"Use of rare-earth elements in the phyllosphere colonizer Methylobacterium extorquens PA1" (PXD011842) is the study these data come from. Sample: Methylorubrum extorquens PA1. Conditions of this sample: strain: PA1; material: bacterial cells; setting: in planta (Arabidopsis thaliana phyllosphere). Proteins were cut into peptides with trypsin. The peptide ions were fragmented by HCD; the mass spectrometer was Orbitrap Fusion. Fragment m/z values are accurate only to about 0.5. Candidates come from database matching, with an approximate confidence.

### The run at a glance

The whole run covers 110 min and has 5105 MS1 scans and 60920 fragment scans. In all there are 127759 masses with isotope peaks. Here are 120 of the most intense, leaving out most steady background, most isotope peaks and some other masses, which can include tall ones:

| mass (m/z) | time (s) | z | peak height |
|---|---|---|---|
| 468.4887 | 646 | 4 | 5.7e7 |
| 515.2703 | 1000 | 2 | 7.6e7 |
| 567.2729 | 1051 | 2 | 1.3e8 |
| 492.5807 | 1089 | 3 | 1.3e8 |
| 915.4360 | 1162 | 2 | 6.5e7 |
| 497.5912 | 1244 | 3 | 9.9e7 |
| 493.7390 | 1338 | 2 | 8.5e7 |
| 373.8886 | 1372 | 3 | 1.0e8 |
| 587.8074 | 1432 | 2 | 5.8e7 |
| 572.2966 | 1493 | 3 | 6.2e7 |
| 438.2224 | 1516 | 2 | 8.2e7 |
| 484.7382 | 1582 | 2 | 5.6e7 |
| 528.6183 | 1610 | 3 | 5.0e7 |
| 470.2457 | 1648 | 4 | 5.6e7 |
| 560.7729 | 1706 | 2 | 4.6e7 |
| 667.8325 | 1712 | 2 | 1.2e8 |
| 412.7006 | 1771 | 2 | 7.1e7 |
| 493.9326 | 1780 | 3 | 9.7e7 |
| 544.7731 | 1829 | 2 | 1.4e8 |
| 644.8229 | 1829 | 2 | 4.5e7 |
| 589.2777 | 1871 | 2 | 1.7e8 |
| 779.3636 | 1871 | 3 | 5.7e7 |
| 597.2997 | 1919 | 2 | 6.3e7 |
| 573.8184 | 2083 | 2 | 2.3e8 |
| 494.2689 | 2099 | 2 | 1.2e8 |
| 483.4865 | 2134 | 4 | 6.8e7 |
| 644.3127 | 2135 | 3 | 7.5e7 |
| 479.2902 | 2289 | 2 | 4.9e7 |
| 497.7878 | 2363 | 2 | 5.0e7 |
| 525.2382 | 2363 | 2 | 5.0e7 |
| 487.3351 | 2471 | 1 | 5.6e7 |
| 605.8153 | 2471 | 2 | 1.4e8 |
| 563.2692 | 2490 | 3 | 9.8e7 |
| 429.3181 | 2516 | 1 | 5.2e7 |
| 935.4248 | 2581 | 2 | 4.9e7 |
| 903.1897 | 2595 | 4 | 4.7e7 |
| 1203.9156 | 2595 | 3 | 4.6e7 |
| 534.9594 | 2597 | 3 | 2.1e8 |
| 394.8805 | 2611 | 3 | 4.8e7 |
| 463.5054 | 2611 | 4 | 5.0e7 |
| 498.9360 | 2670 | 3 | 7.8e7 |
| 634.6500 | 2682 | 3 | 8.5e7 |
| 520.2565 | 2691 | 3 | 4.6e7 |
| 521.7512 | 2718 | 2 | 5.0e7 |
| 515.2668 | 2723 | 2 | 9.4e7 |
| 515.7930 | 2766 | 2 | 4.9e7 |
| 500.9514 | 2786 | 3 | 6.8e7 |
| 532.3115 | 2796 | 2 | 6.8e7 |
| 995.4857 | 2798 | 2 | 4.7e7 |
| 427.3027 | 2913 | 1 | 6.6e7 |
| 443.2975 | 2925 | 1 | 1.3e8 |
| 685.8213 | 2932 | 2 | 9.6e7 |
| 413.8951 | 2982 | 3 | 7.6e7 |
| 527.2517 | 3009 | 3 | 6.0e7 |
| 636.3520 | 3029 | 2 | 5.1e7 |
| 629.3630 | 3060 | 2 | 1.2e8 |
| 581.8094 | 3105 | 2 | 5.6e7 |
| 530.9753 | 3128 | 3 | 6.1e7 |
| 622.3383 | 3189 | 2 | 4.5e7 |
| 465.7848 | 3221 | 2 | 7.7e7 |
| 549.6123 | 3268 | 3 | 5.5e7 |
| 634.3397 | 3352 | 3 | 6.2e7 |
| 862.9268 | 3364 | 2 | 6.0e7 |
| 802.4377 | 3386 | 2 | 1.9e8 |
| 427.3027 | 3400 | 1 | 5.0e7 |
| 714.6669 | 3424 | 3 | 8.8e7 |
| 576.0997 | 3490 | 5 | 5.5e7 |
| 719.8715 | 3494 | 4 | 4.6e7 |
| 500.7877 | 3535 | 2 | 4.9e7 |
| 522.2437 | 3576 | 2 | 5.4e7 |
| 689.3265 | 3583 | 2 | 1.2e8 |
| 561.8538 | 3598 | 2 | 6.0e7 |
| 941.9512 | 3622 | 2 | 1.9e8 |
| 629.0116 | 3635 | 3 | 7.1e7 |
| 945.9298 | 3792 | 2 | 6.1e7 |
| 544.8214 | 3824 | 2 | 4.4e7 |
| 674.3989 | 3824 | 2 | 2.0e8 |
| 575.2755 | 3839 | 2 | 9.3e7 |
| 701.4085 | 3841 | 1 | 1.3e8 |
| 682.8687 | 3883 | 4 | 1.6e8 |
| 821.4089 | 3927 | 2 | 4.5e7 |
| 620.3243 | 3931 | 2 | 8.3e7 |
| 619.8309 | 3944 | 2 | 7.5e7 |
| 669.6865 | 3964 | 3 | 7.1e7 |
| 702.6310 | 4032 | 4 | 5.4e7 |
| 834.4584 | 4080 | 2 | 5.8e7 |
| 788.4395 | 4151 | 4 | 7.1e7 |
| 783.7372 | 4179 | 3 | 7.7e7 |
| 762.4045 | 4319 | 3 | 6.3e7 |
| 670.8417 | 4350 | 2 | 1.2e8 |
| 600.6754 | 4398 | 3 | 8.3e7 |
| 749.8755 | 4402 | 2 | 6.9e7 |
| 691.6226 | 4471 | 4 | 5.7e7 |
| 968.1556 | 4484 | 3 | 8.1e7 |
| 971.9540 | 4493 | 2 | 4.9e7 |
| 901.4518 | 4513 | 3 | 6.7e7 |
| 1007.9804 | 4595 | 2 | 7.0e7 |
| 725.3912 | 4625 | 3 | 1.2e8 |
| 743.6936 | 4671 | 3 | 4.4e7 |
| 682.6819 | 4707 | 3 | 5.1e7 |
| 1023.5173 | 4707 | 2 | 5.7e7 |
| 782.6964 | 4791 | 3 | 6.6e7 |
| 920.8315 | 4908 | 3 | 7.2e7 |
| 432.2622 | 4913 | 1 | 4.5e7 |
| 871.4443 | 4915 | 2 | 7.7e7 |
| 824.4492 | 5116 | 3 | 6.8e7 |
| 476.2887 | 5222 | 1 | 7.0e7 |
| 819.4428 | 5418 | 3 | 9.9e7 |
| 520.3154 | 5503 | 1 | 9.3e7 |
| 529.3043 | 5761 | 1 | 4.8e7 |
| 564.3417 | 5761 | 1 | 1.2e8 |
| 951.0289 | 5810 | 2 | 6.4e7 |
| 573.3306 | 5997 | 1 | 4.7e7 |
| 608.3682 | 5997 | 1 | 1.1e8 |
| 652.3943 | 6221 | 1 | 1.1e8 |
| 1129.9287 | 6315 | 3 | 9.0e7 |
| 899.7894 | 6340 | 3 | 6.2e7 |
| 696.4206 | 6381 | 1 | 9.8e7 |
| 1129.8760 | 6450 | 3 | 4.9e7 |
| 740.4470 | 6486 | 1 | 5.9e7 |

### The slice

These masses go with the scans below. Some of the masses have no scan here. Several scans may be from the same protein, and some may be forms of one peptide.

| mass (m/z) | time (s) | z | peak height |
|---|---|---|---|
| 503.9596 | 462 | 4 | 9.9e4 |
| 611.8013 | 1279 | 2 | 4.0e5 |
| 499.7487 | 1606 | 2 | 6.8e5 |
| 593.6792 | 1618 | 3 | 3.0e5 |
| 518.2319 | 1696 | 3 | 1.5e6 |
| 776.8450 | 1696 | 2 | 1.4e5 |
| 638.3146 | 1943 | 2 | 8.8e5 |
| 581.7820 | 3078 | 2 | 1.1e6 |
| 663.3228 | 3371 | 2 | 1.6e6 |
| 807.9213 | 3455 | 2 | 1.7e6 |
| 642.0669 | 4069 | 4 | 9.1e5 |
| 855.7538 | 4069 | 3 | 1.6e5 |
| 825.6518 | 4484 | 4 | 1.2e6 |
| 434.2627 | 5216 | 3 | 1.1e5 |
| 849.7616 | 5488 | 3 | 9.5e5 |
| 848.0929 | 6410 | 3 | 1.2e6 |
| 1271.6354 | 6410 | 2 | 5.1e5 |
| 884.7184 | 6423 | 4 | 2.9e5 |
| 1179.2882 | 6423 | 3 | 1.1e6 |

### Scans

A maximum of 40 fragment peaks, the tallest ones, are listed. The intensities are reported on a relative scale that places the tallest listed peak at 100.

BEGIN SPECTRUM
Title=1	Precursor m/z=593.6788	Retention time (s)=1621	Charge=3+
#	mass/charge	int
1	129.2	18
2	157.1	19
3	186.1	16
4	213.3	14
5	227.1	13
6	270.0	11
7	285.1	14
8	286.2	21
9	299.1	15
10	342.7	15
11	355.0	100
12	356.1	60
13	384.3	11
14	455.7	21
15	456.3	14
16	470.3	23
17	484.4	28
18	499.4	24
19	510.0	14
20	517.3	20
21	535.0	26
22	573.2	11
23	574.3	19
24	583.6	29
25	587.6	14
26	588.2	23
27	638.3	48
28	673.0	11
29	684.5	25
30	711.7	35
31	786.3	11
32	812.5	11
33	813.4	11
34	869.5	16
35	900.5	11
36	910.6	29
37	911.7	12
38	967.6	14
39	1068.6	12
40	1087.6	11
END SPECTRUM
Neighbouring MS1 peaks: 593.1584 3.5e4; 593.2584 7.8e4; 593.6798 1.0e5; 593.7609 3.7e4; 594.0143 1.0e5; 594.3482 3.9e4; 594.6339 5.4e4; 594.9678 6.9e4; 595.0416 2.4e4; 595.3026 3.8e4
Explained peaks: y4 = 499.4, y6 = 684.5, y6^2 = 342.7, y7 = 813.4, y8 = 910.6, y8^2 = 455.7, y9 = 967.6, y10 = 1068.6, y10^2 = 535.0, b4 = 470.3, b5 = 583.6, b6 = 711.7, b8 = 869.5, y1-18 = 157.1, y2-17 = 286.2, y3-18 = 384.3, a1 = 129.2, y8 13C = 911.7
Candidates, best first:
1. RLVTLQTGPEGKPVQR (0.99)
From: Succinate--CoA ligase [ADP-forming] subunit beta (mtkA, A0A1S1P402, Methylorubrum extorquens)

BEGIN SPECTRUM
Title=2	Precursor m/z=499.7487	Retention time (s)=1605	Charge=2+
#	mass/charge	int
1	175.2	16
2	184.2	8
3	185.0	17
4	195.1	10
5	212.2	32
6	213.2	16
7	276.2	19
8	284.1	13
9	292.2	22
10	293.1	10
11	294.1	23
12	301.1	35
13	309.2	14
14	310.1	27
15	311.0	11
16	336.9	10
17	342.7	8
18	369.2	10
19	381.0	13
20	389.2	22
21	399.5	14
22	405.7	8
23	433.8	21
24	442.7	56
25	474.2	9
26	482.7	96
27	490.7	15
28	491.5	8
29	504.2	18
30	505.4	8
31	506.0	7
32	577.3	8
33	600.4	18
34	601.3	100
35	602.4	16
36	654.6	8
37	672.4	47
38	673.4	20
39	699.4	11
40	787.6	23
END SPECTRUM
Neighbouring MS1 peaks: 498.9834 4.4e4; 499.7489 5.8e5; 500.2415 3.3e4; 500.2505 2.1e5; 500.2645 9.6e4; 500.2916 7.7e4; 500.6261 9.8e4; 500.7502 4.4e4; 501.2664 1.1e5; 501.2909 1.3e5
Explained peaks: y1 = 175.2, y2 = 276.2, y3 = 389.2, y4 = 504.2, y5 = 601.3, y5^2 = 301.1, y6 = 672.4, y6^2 = 336.9, y7 = 787.6, y8^2 = 442.7, b2 = 212.2, b2-17 = 195.1, b3-18 = 309.2, b3-17 = 310.1, a2 = 184.2, precursor-18^2 = 490.7, y4 13C = 505.4, y5 13C = 602.4, y6 13C = 673.4
Candidates, best first:
1. NPDAPDITR (0.99)
From: Enoyl-[acyl-carrier-protein] reductase [NADH] (Mchl_4661, B7KQ42, Methylorubrum extorquens)

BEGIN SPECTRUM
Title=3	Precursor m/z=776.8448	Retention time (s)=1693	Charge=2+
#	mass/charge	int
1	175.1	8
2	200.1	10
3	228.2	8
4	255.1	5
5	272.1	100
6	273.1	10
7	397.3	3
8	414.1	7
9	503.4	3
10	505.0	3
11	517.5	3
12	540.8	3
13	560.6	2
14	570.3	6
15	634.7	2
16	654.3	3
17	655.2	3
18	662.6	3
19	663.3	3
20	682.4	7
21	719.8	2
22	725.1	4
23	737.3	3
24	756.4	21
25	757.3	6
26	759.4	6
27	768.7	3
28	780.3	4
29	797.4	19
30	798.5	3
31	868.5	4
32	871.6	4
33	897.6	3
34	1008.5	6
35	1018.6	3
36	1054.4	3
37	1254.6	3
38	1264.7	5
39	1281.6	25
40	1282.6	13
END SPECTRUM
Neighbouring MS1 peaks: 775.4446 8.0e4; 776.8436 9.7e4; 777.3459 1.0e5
Explained peaks: y1 = 175.1, y2 = 272.1, y7 = 756.4, y9 = 1008.5, y9^2 = 505.0, y10^2 = 570.3, y11 = 1254.6, y12^2 = 663.3, y13^2 = 719.8, b2 = 228.2, b4 = 414.1, b6 = 682.4, b7 = 797.4, b12 = 1281.6, y2-17 = 255.1, b4-17 = 397.3, b7-17 = 780.3, b12-17 = 1264.7, a2 = 200.1, a5 = 517.5, y7 13C = 757.3, b7 13C = 798.5, b12 13C = 1282.6
Candidates, best first:
1. NIADMHDPSQGDPR (0.99)
From: Succinate--CoA ligase [ADP-forming] subunit beta (mtkA, A0A1S1P402, Methylorubrum extorquens)

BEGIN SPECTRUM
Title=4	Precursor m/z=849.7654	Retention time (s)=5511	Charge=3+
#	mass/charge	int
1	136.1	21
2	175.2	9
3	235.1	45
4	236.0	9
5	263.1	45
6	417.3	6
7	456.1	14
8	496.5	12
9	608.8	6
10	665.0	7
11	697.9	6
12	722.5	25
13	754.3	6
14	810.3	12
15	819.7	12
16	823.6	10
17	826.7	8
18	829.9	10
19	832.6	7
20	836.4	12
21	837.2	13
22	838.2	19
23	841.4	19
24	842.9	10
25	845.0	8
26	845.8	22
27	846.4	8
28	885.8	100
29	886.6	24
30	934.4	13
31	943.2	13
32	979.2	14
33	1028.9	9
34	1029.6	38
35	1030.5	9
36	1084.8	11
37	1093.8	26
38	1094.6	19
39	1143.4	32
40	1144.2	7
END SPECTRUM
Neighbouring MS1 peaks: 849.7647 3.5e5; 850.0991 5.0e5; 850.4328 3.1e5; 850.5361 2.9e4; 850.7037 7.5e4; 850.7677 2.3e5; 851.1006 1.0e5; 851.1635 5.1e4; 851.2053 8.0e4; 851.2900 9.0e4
Explained peaks: y1 = 175.2, y6 = 722.5, y13^2 = 837.2, y14^2 = 885.8, y15^2 = 943.2, y17^2 = 1028.9, y18^2 = 1093.8, y19^2 = 1143.4, b2 = 263.1, y12-18^2 = 754.3, y18-18^2 = 1084.8, a2 = 235.1, Imm-Y = 136.1
Candidates, best first:
1. VYVETADPFERELYLGYVLDR (0.90)
From: Succinate--CoA ligase [ADP-forming] subunit beta (mtkA, A0A1S1P402, Methylorubrum extorquens)

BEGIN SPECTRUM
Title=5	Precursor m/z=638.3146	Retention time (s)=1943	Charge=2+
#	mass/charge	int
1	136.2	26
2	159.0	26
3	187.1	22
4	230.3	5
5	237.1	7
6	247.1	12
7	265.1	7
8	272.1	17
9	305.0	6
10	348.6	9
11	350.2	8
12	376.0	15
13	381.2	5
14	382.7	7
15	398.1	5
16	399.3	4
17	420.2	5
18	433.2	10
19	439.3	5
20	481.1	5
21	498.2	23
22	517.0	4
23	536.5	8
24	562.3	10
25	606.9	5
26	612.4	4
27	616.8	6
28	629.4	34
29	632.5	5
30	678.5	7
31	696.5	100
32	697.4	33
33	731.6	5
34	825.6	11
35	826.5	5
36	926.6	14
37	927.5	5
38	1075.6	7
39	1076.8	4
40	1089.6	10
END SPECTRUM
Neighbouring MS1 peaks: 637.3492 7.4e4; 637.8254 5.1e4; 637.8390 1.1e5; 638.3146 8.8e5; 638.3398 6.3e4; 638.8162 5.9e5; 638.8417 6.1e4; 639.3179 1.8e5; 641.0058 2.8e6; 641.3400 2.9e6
Explained peaks: y2 = 272.1, y4 = 498.2, y6 = 696.5, y6^2 = 348.6, y7 = 825.6, y8 = 926.6, y9 = 1089.6, b2 = 187.1, b3 = 350.2, y6-18 = 678.5, y9-18^2 = 536.5, b4-18 = 433.2, b5-18 = 562.3, a2 = 159.0, precursor-18^2 = 629.4, Imm-Y = 136.2, y6 13C = 697.4, y7 13C = 826.5, y8 13C = 927.5
Candidates, best first:
1. SVYTEPTPEPR (0.99)
From: Uncharacterized protein (TK0001_3307, A0A2N9ARH2, Methylorubrum extorquens)

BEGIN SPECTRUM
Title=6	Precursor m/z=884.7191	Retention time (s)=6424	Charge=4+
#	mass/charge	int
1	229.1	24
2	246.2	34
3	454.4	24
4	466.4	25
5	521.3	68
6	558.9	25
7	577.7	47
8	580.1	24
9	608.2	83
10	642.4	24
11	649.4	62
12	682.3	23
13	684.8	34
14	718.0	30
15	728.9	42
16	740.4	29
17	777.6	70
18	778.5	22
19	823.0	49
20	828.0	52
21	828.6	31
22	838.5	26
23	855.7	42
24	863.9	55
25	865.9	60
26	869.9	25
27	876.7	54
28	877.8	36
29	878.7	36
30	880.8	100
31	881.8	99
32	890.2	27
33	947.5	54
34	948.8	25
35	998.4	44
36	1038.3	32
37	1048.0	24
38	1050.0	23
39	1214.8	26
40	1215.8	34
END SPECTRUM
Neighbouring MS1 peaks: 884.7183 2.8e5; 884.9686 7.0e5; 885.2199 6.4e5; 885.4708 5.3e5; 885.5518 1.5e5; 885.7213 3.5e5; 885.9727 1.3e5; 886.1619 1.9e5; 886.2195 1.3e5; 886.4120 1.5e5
Explained peaks: y2 = 246.2, y4 = 521.3, y5 = 649.4, y6 = 777.6, y8 = 947.5, y11 = 1214.8, b16^2 = 828.0, b18^2 = 948.8, b20^2 = 1048.0, y2-17 or b3-17 = 229.1, y18^2 or b19^2 = 998.4, y6 13C = 778.5
Candidates, best first:
1. GGMDIEEIAAKEPEALIQVVVEPAVGLQQFQAR (0.90)
From: Succinate--CoA ligase [ADP-forming] subunit beta (mtkA, A0A1S1P402, Methylorubrum extorquens)

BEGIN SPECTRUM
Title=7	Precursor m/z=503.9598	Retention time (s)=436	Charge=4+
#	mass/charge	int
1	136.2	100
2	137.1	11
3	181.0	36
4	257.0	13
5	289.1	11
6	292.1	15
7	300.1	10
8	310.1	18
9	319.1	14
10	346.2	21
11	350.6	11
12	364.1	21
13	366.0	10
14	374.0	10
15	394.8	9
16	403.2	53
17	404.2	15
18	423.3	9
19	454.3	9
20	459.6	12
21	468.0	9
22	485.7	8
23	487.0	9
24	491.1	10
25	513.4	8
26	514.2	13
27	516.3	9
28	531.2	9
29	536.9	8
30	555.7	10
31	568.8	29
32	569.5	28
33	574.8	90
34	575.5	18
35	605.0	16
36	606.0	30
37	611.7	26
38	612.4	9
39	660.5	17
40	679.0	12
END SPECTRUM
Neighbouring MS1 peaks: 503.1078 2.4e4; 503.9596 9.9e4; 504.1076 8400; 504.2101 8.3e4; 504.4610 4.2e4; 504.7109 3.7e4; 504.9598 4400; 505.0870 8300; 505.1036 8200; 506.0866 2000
Explained peaks: no assignments
Candidates, best first: unknown

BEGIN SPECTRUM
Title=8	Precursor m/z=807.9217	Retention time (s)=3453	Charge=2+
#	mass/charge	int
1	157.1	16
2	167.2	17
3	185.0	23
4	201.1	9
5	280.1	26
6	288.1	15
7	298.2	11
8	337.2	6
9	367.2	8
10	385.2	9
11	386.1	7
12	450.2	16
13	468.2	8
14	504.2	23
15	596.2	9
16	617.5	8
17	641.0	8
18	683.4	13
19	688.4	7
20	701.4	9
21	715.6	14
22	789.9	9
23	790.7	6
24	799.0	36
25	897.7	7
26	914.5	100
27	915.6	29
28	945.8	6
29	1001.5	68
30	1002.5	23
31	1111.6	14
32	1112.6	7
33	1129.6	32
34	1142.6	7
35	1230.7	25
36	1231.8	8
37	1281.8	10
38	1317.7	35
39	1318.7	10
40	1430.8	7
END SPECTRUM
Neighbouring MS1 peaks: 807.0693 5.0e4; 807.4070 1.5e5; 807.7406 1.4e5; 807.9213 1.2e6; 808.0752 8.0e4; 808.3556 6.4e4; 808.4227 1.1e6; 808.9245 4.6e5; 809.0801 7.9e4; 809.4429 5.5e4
Explained peaks: y2 = 288.1, y4 = 504.2, y5 = 617.5, y6 = 688.4, y8 = 914.5, y9 = 1001.5, y10 = 1129.6, y11 = 1230.7, y12 = 1317.7, y13 = 1430.8, b2 = 185.0, b3 = 298.2, b4 = 385.2, b7 = 701.4, b11 = 1111.6, b2-18 = 167.2, b3-18 = 280.1, b4-18 = 367.2, b5-18 = 468.2, b6-18 = 596.2, b7-18 = 683.4, a2 or y1-18 = 157.1, precursor-18^2 = 799.0, y8 13C = 915.6, y9 13C = 1002.5, y11 13C = 1231.8, y12 13C = 1318.7
Candidates, best first:
1. PSLSTQSPEALSELR (0.99)
From: Aminotransferase (BK022_07380, A0A1S1P7Y7, Methylorubrum extorquens)

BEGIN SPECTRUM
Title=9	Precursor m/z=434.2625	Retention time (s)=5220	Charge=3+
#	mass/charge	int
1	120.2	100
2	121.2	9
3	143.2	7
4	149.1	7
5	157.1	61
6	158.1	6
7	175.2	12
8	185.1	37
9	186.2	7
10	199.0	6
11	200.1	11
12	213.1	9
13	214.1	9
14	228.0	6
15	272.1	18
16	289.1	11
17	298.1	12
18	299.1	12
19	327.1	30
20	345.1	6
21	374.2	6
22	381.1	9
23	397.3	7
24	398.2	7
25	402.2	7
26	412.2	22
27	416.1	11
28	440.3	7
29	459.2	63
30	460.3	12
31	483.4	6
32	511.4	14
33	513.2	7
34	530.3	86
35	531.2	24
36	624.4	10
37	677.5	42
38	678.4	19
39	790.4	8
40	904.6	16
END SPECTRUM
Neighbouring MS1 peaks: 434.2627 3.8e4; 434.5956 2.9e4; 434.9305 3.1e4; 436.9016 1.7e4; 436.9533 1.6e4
Explained peaks: y1 = 175.2, y2 = 289.1, y3 = 402.2, y4 = 459.2, y5 = 530.3, y6 = 677.5, y7 = 790.4, y8 = 904.6, b2 = 185.1, b3 = 298.1, b4 = 397.3, b5 = 511.4, b6 = 624.4, y2-17 = 272.1, y5-17 = 513.2, a2 or y1-18 = 157.1, Imm-F = 120.2, y4 13C = 460.3, y5 13C = 531.2, y6 13C = 678.4
Candidates, best first:
1. AILVNIFAGINR (0.99)
From: Succinate--CoA ligase [ADP-forming] subunit beta (mtkA, A0A1S1P402, Methylorubrum extorquens)

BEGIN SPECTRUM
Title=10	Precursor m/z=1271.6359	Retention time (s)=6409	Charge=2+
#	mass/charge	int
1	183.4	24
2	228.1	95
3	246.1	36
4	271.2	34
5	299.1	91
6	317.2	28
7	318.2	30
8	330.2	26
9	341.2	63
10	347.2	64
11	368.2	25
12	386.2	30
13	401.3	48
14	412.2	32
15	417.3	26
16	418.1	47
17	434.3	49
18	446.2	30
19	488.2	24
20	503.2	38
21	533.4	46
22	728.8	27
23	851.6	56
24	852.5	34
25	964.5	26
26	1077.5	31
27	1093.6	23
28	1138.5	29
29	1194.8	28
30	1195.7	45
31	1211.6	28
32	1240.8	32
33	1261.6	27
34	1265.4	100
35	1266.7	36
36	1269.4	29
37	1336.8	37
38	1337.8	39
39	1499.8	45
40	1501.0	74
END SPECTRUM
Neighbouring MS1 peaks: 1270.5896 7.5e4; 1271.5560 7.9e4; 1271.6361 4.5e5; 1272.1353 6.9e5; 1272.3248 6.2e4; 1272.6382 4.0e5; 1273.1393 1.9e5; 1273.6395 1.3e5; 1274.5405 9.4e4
Explained peaks: y2 = 246.1, y3 = 317.2, y4 = 503.2, y8 = 851.6, y9 = 964.5, y10 = 1093.6, y11 = 1194.8, y12 = 1265.4, y13 = 1336.8, y14 = 1499.8, b3 = 228.1, b4 = 299.1, b5 = 446.2, b6 = 533.4, y8 13C = 852.5
Candidates, best first:
1. GAVAFSPDQAVYAATELGGSFWAVK (0.99)
From: Succinate--CoA ligase [ADP-forming] subunit beta (mtkA, A0A1S1P402, Methylorubrum extorquens)

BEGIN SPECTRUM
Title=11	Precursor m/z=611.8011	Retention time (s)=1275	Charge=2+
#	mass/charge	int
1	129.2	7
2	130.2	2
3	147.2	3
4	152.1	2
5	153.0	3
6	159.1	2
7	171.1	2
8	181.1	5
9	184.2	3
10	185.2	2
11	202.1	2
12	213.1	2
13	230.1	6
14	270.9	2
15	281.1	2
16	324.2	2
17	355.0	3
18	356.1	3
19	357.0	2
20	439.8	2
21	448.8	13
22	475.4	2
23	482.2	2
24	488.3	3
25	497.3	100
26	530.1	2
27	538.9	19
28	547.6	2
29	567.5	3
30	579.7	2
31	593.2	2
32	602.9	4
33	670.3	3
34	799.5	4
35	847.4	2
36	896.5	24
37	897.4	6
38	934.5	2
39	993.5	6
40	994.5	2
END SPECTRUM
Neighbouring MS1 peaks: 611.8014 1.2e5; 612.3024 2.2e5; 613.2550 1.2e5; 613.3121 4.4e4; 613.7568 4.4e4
Explained peaks: y1 = 147.2, y6 = 670.3, y7 = 799.5, y8 = 896.5, y8^2 = 448.8, y9 = 993.5, y9^2 = 497.3, b3 = 230.1, y9-18^2 = 488.3, y10-18^2 = 538.9, b3-17 = 213.1, a3 = 202.1, precursor-18^2 = 602.9, y8 13C = 897.4, y9 13C = 994.5
Candidates, best first:
1. AGTPPETSYTAK (0.99)
From: Phosphoribosyl-ATP pyrophosphatase (hisE, A0A2N9ARZ1, Methylorubrum extorquens)

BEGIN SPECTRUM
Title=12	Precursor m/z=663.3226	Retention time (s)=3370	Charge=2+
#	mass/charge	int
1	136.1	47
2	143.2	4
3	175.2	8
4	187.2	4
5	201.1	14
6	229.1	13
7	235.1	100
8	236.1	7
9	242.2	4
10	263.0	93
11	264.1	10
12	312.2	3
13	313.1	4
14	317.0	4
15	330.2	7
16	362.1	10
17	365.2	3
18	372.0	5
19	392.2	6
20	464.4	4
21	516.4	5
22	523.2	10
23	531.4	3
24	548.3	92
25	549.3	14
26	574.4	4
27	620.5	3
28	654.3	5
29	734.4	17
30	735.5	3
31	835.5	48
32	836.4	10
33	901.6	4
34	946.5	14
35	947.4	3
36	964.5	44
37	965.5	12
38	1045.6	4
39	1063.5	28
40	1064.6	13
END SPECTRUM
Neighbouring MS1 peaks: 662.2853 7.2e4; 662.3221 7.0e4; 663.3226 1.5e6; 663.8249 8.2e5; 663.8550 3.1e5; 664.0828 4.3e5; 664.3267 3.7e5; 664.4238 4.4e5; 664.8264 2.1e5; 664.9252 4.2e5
Explained peaks: y1 = 175.2, y4 = 548.3, y6 = 734.4, y7 = 835.5, y8 = 964.5, y9 = 1063.5, b2 = 263.0, b3 = 362.1, y4-17 = 531.4, y8-18 = 946.5, y9-18 = 1045.6, y9-18^2 = 523.2, b5-18 = 574.4, a2 = 235.1, Imm-Y = 136.1, y4 13C = 549.3, y6 13C = 735.5, y7 13C = 836.4, y8 13C = 965.5, y9 13C = 1064.6
Candidates, best first:
1. VYVETADPFER (0.99)
From: Succinate--CoA ligase [ADP-forming] subunit beta (mtkA, A0A1S1P402, Methylorubrum extorquens)

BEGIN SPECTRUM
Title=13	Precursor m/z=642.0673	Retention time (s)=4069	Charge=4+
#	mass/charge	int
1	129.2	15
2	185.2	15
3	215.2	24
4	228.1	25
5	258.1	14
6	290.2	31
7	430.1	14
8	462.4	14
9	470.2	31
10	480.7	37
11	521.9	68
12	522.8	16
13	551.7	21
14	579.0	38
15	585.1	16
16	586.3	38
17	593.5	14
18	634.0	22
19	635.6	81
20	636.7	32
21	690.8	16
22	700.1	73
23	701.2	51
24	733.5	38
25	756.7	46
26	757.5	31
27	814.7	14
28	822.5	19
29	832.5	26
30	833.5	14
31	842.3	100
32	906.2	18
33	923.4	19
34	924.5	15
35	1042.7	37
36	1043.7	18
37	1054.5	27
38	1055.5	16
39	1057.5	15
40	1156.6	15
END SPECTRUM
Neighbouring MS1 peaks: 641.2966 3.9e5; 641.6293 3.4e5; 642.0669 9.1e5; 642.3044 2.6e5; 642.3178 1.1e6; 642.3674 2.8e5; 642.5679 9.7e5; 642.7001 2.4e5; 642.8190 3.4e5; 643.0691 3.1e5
Explained peaks: y2 = 290.2, y6 = 733.5, y7 = 832.5, y9 = 1042.7, y9^2 = 521.9, y10 = 1156.6, y10^2 = 579.0, y11^2 = 635.6, y12^2 = 700.1, y13^2 = 756.7, b7 = 822.5, b8 = 923.4, b9 = 1054.5, y7-18 = 814.7, b8^2 or a4 = 462.4, y7 13C = 833.5, y9 13C = 1043.7, b9 13C = 1055.5
Candidates, best first:
1. AFRDC(+57.02)DGTMLEINPLVVTKDDR (0.99)
From: Succinate--CoA ligase [ADP-forming] subunit beta (mtkA, A0A1S1P402, Methylorubrum extorquens)

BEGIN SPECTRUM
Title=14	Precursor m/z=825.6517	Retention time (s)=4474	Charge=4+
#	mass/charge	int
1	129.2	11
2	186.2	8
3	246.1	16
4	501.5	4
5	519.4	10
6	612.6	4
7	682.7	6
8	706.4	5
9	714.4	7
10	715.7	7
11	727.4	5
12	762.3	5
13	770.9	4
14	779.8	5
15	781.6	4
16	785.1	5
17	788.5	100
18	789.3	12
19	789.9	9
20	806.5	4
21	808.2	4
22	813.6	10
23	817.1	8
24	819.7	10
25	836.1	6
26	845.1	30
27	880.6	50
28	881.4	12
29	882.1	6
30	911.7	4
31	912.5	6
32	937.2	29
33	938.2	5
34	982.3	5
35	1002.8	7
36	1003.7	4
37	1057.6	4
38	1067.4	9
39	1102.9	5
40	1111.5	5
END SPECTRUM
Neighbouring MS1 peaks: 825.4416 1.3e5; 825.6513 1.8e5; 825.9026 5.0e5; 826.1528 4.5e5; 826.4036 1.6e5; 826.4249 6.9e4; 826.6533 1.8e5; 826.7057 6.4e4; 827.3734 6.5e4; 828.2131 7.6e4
Explained peaks: y2 = 246.1, y5 = 519.4, y15^2 = 788.5, y16^2 = 845.1, y17^2 = 880.6, y18^2 = 937.2, y19^2 = 1002.8, y20^2 = 1067.4, y21^2 = 1102.9, b2 = 186.2, b9 = 912.5, b14^2 = 714.4, b15^2 = 770.9, b16^2 = 806.5, b18^2 = 911.7, b23^3 = 789.3, y16-18^2 = 836.1
Candidates, best first:
1. GKPASDQLDLAAEMLALPGNRDTTAEDGTDAR (0.90)
From: Aminotransferase (BK022_07380, A0A1S1P7Y7, Methylorubrum extorquens)

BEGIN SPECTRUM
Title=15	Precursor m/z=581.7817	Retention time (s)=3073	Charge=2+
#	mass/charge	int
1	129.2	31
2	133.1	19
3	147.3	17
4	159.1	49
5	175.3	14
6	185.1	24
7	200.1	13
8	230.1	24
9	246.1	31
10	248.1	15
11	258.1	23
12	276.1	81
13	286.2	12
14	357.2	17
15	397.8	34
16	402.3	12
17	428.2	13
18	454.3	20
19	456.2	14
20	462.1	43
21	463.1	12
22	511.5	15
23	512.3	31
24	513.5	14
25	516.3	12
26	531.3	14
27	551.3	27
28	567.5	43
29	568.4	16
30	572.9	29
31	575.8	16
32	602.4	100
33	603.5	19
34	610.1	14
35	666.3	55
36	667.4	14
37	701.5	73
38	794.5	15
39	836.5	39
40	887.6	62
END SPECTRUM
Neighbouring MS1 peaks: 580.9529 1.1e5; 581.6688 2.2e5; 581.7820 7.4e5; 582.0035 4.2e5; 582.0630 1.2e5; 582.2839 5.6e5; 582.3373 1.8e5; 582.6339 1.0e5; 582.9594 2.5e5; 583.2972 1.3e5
Explained peaks: y1 = 147.3, y2 = 246.1, y4 = 402.3, y5 = 531.3, y6 = 602.4, y7 = 701.5, y8 = 887.6, b2 = 276.1, b3 = 462.1, y1-18 = 129.2, b2-18 = 258.1, a1 = 133.1, a2 = 248.1, precursor-18^2 = 572.9, Imm-W = 159.1, b3 13C = 463.1, y6 13C = 603.5
Candidates, best first:
1. C(+57.02)DWVAEGVVK (0.99)
From: Succinate--CoA ligase [ADP-forming] subunit beta (mtkA, A0A1S1P402, Methylorubrum extorquens)

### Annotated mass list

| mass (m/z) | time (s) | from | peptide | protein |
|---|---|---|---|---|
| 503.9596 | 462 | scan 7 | not assigned | - |
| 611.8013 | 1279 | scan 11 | AGTPPETSYTAK | hisE |
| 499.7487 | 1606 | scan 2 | NPDAPDITR | Enoyl-[acyl-carrier-protein] reductase [NADH] (B7KQ42) |
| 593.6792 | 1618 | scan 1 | RLVTLQTGPEGKPVQR | mtkA |
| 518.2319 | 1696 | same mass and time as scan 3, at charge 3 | NIADMHDPSQGDPR | mtkA |
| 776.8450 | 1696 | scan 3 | NIADMHDPSQGDPR | mtkA |
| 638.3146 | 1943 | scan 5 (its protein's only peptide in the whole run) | SVYTEPTPEPR | Uncharacterized protein (A0A2N9ARH2) (rests on one peptide) |
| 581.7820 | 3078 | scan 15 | C(+57.02)DWVAEGVVK | mtkA |
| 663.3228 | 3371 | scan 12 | VYVETADPFER | mtkA |
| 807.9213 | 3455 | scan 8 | PSLSTQSPEALSELR | Aminotransferase (A0A1S1P7Y7) |
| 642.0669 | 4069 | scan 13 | AFRDC(+57.02)DGTMLEINPLVVTKDDR | mtkA |
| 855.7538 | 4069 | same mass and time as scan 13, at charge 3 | AFRDC(+57.02)DGTMLEINPLVVTKDDR | mtkA |
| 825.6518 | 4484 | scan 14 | GKPASDQLDLAAEMLALPGNRDTTAEDGTDAR | Aminotransferase (A0A1S1P7Y7) |
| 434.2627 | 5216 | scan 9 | AILVNIFAGINR | mtkA |
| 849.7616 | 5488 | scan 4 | VYVETADPFERELYLGYVLDR | mtkA |
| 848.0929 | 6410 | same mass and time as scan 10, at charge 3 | GAVAFSPDQAVYAATELGGSFWAVK | mtkA |
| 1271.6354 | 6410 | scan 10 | GAVAFSPDQAVYAATELGGSFWAVK | mtkA |
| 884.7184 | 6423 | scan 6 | GGMDIEEIAAKEPEALIQVVVEPAVGLQQFQAR | mtkA |
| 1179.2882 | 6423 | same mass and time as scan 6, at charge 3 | GGMDIEEIAAKEPEALIQVVVEPAVGLQQFQAR | mtkA |

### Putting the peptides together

- Scans 1, 3, 4, 6, 9, 10, 12, 13 and 15: 9 peptides of Succinate--CoA ligase [ADP-forming] subunit beta (mtkA, A0A1S1P402, Methylorubrum extorquens). These scans cover residues 22-46, 80-116, 129-161, 187-208, 228-241 and 313-334 of its 390 residues.
- Scans 8 and 14: 2 peptides of Aminotransferase (BK022_07380, A0A1S1P7Y7, Methylorubrum extorquens). These scans cover residues 2-16 and 38-69 of its 425 residues.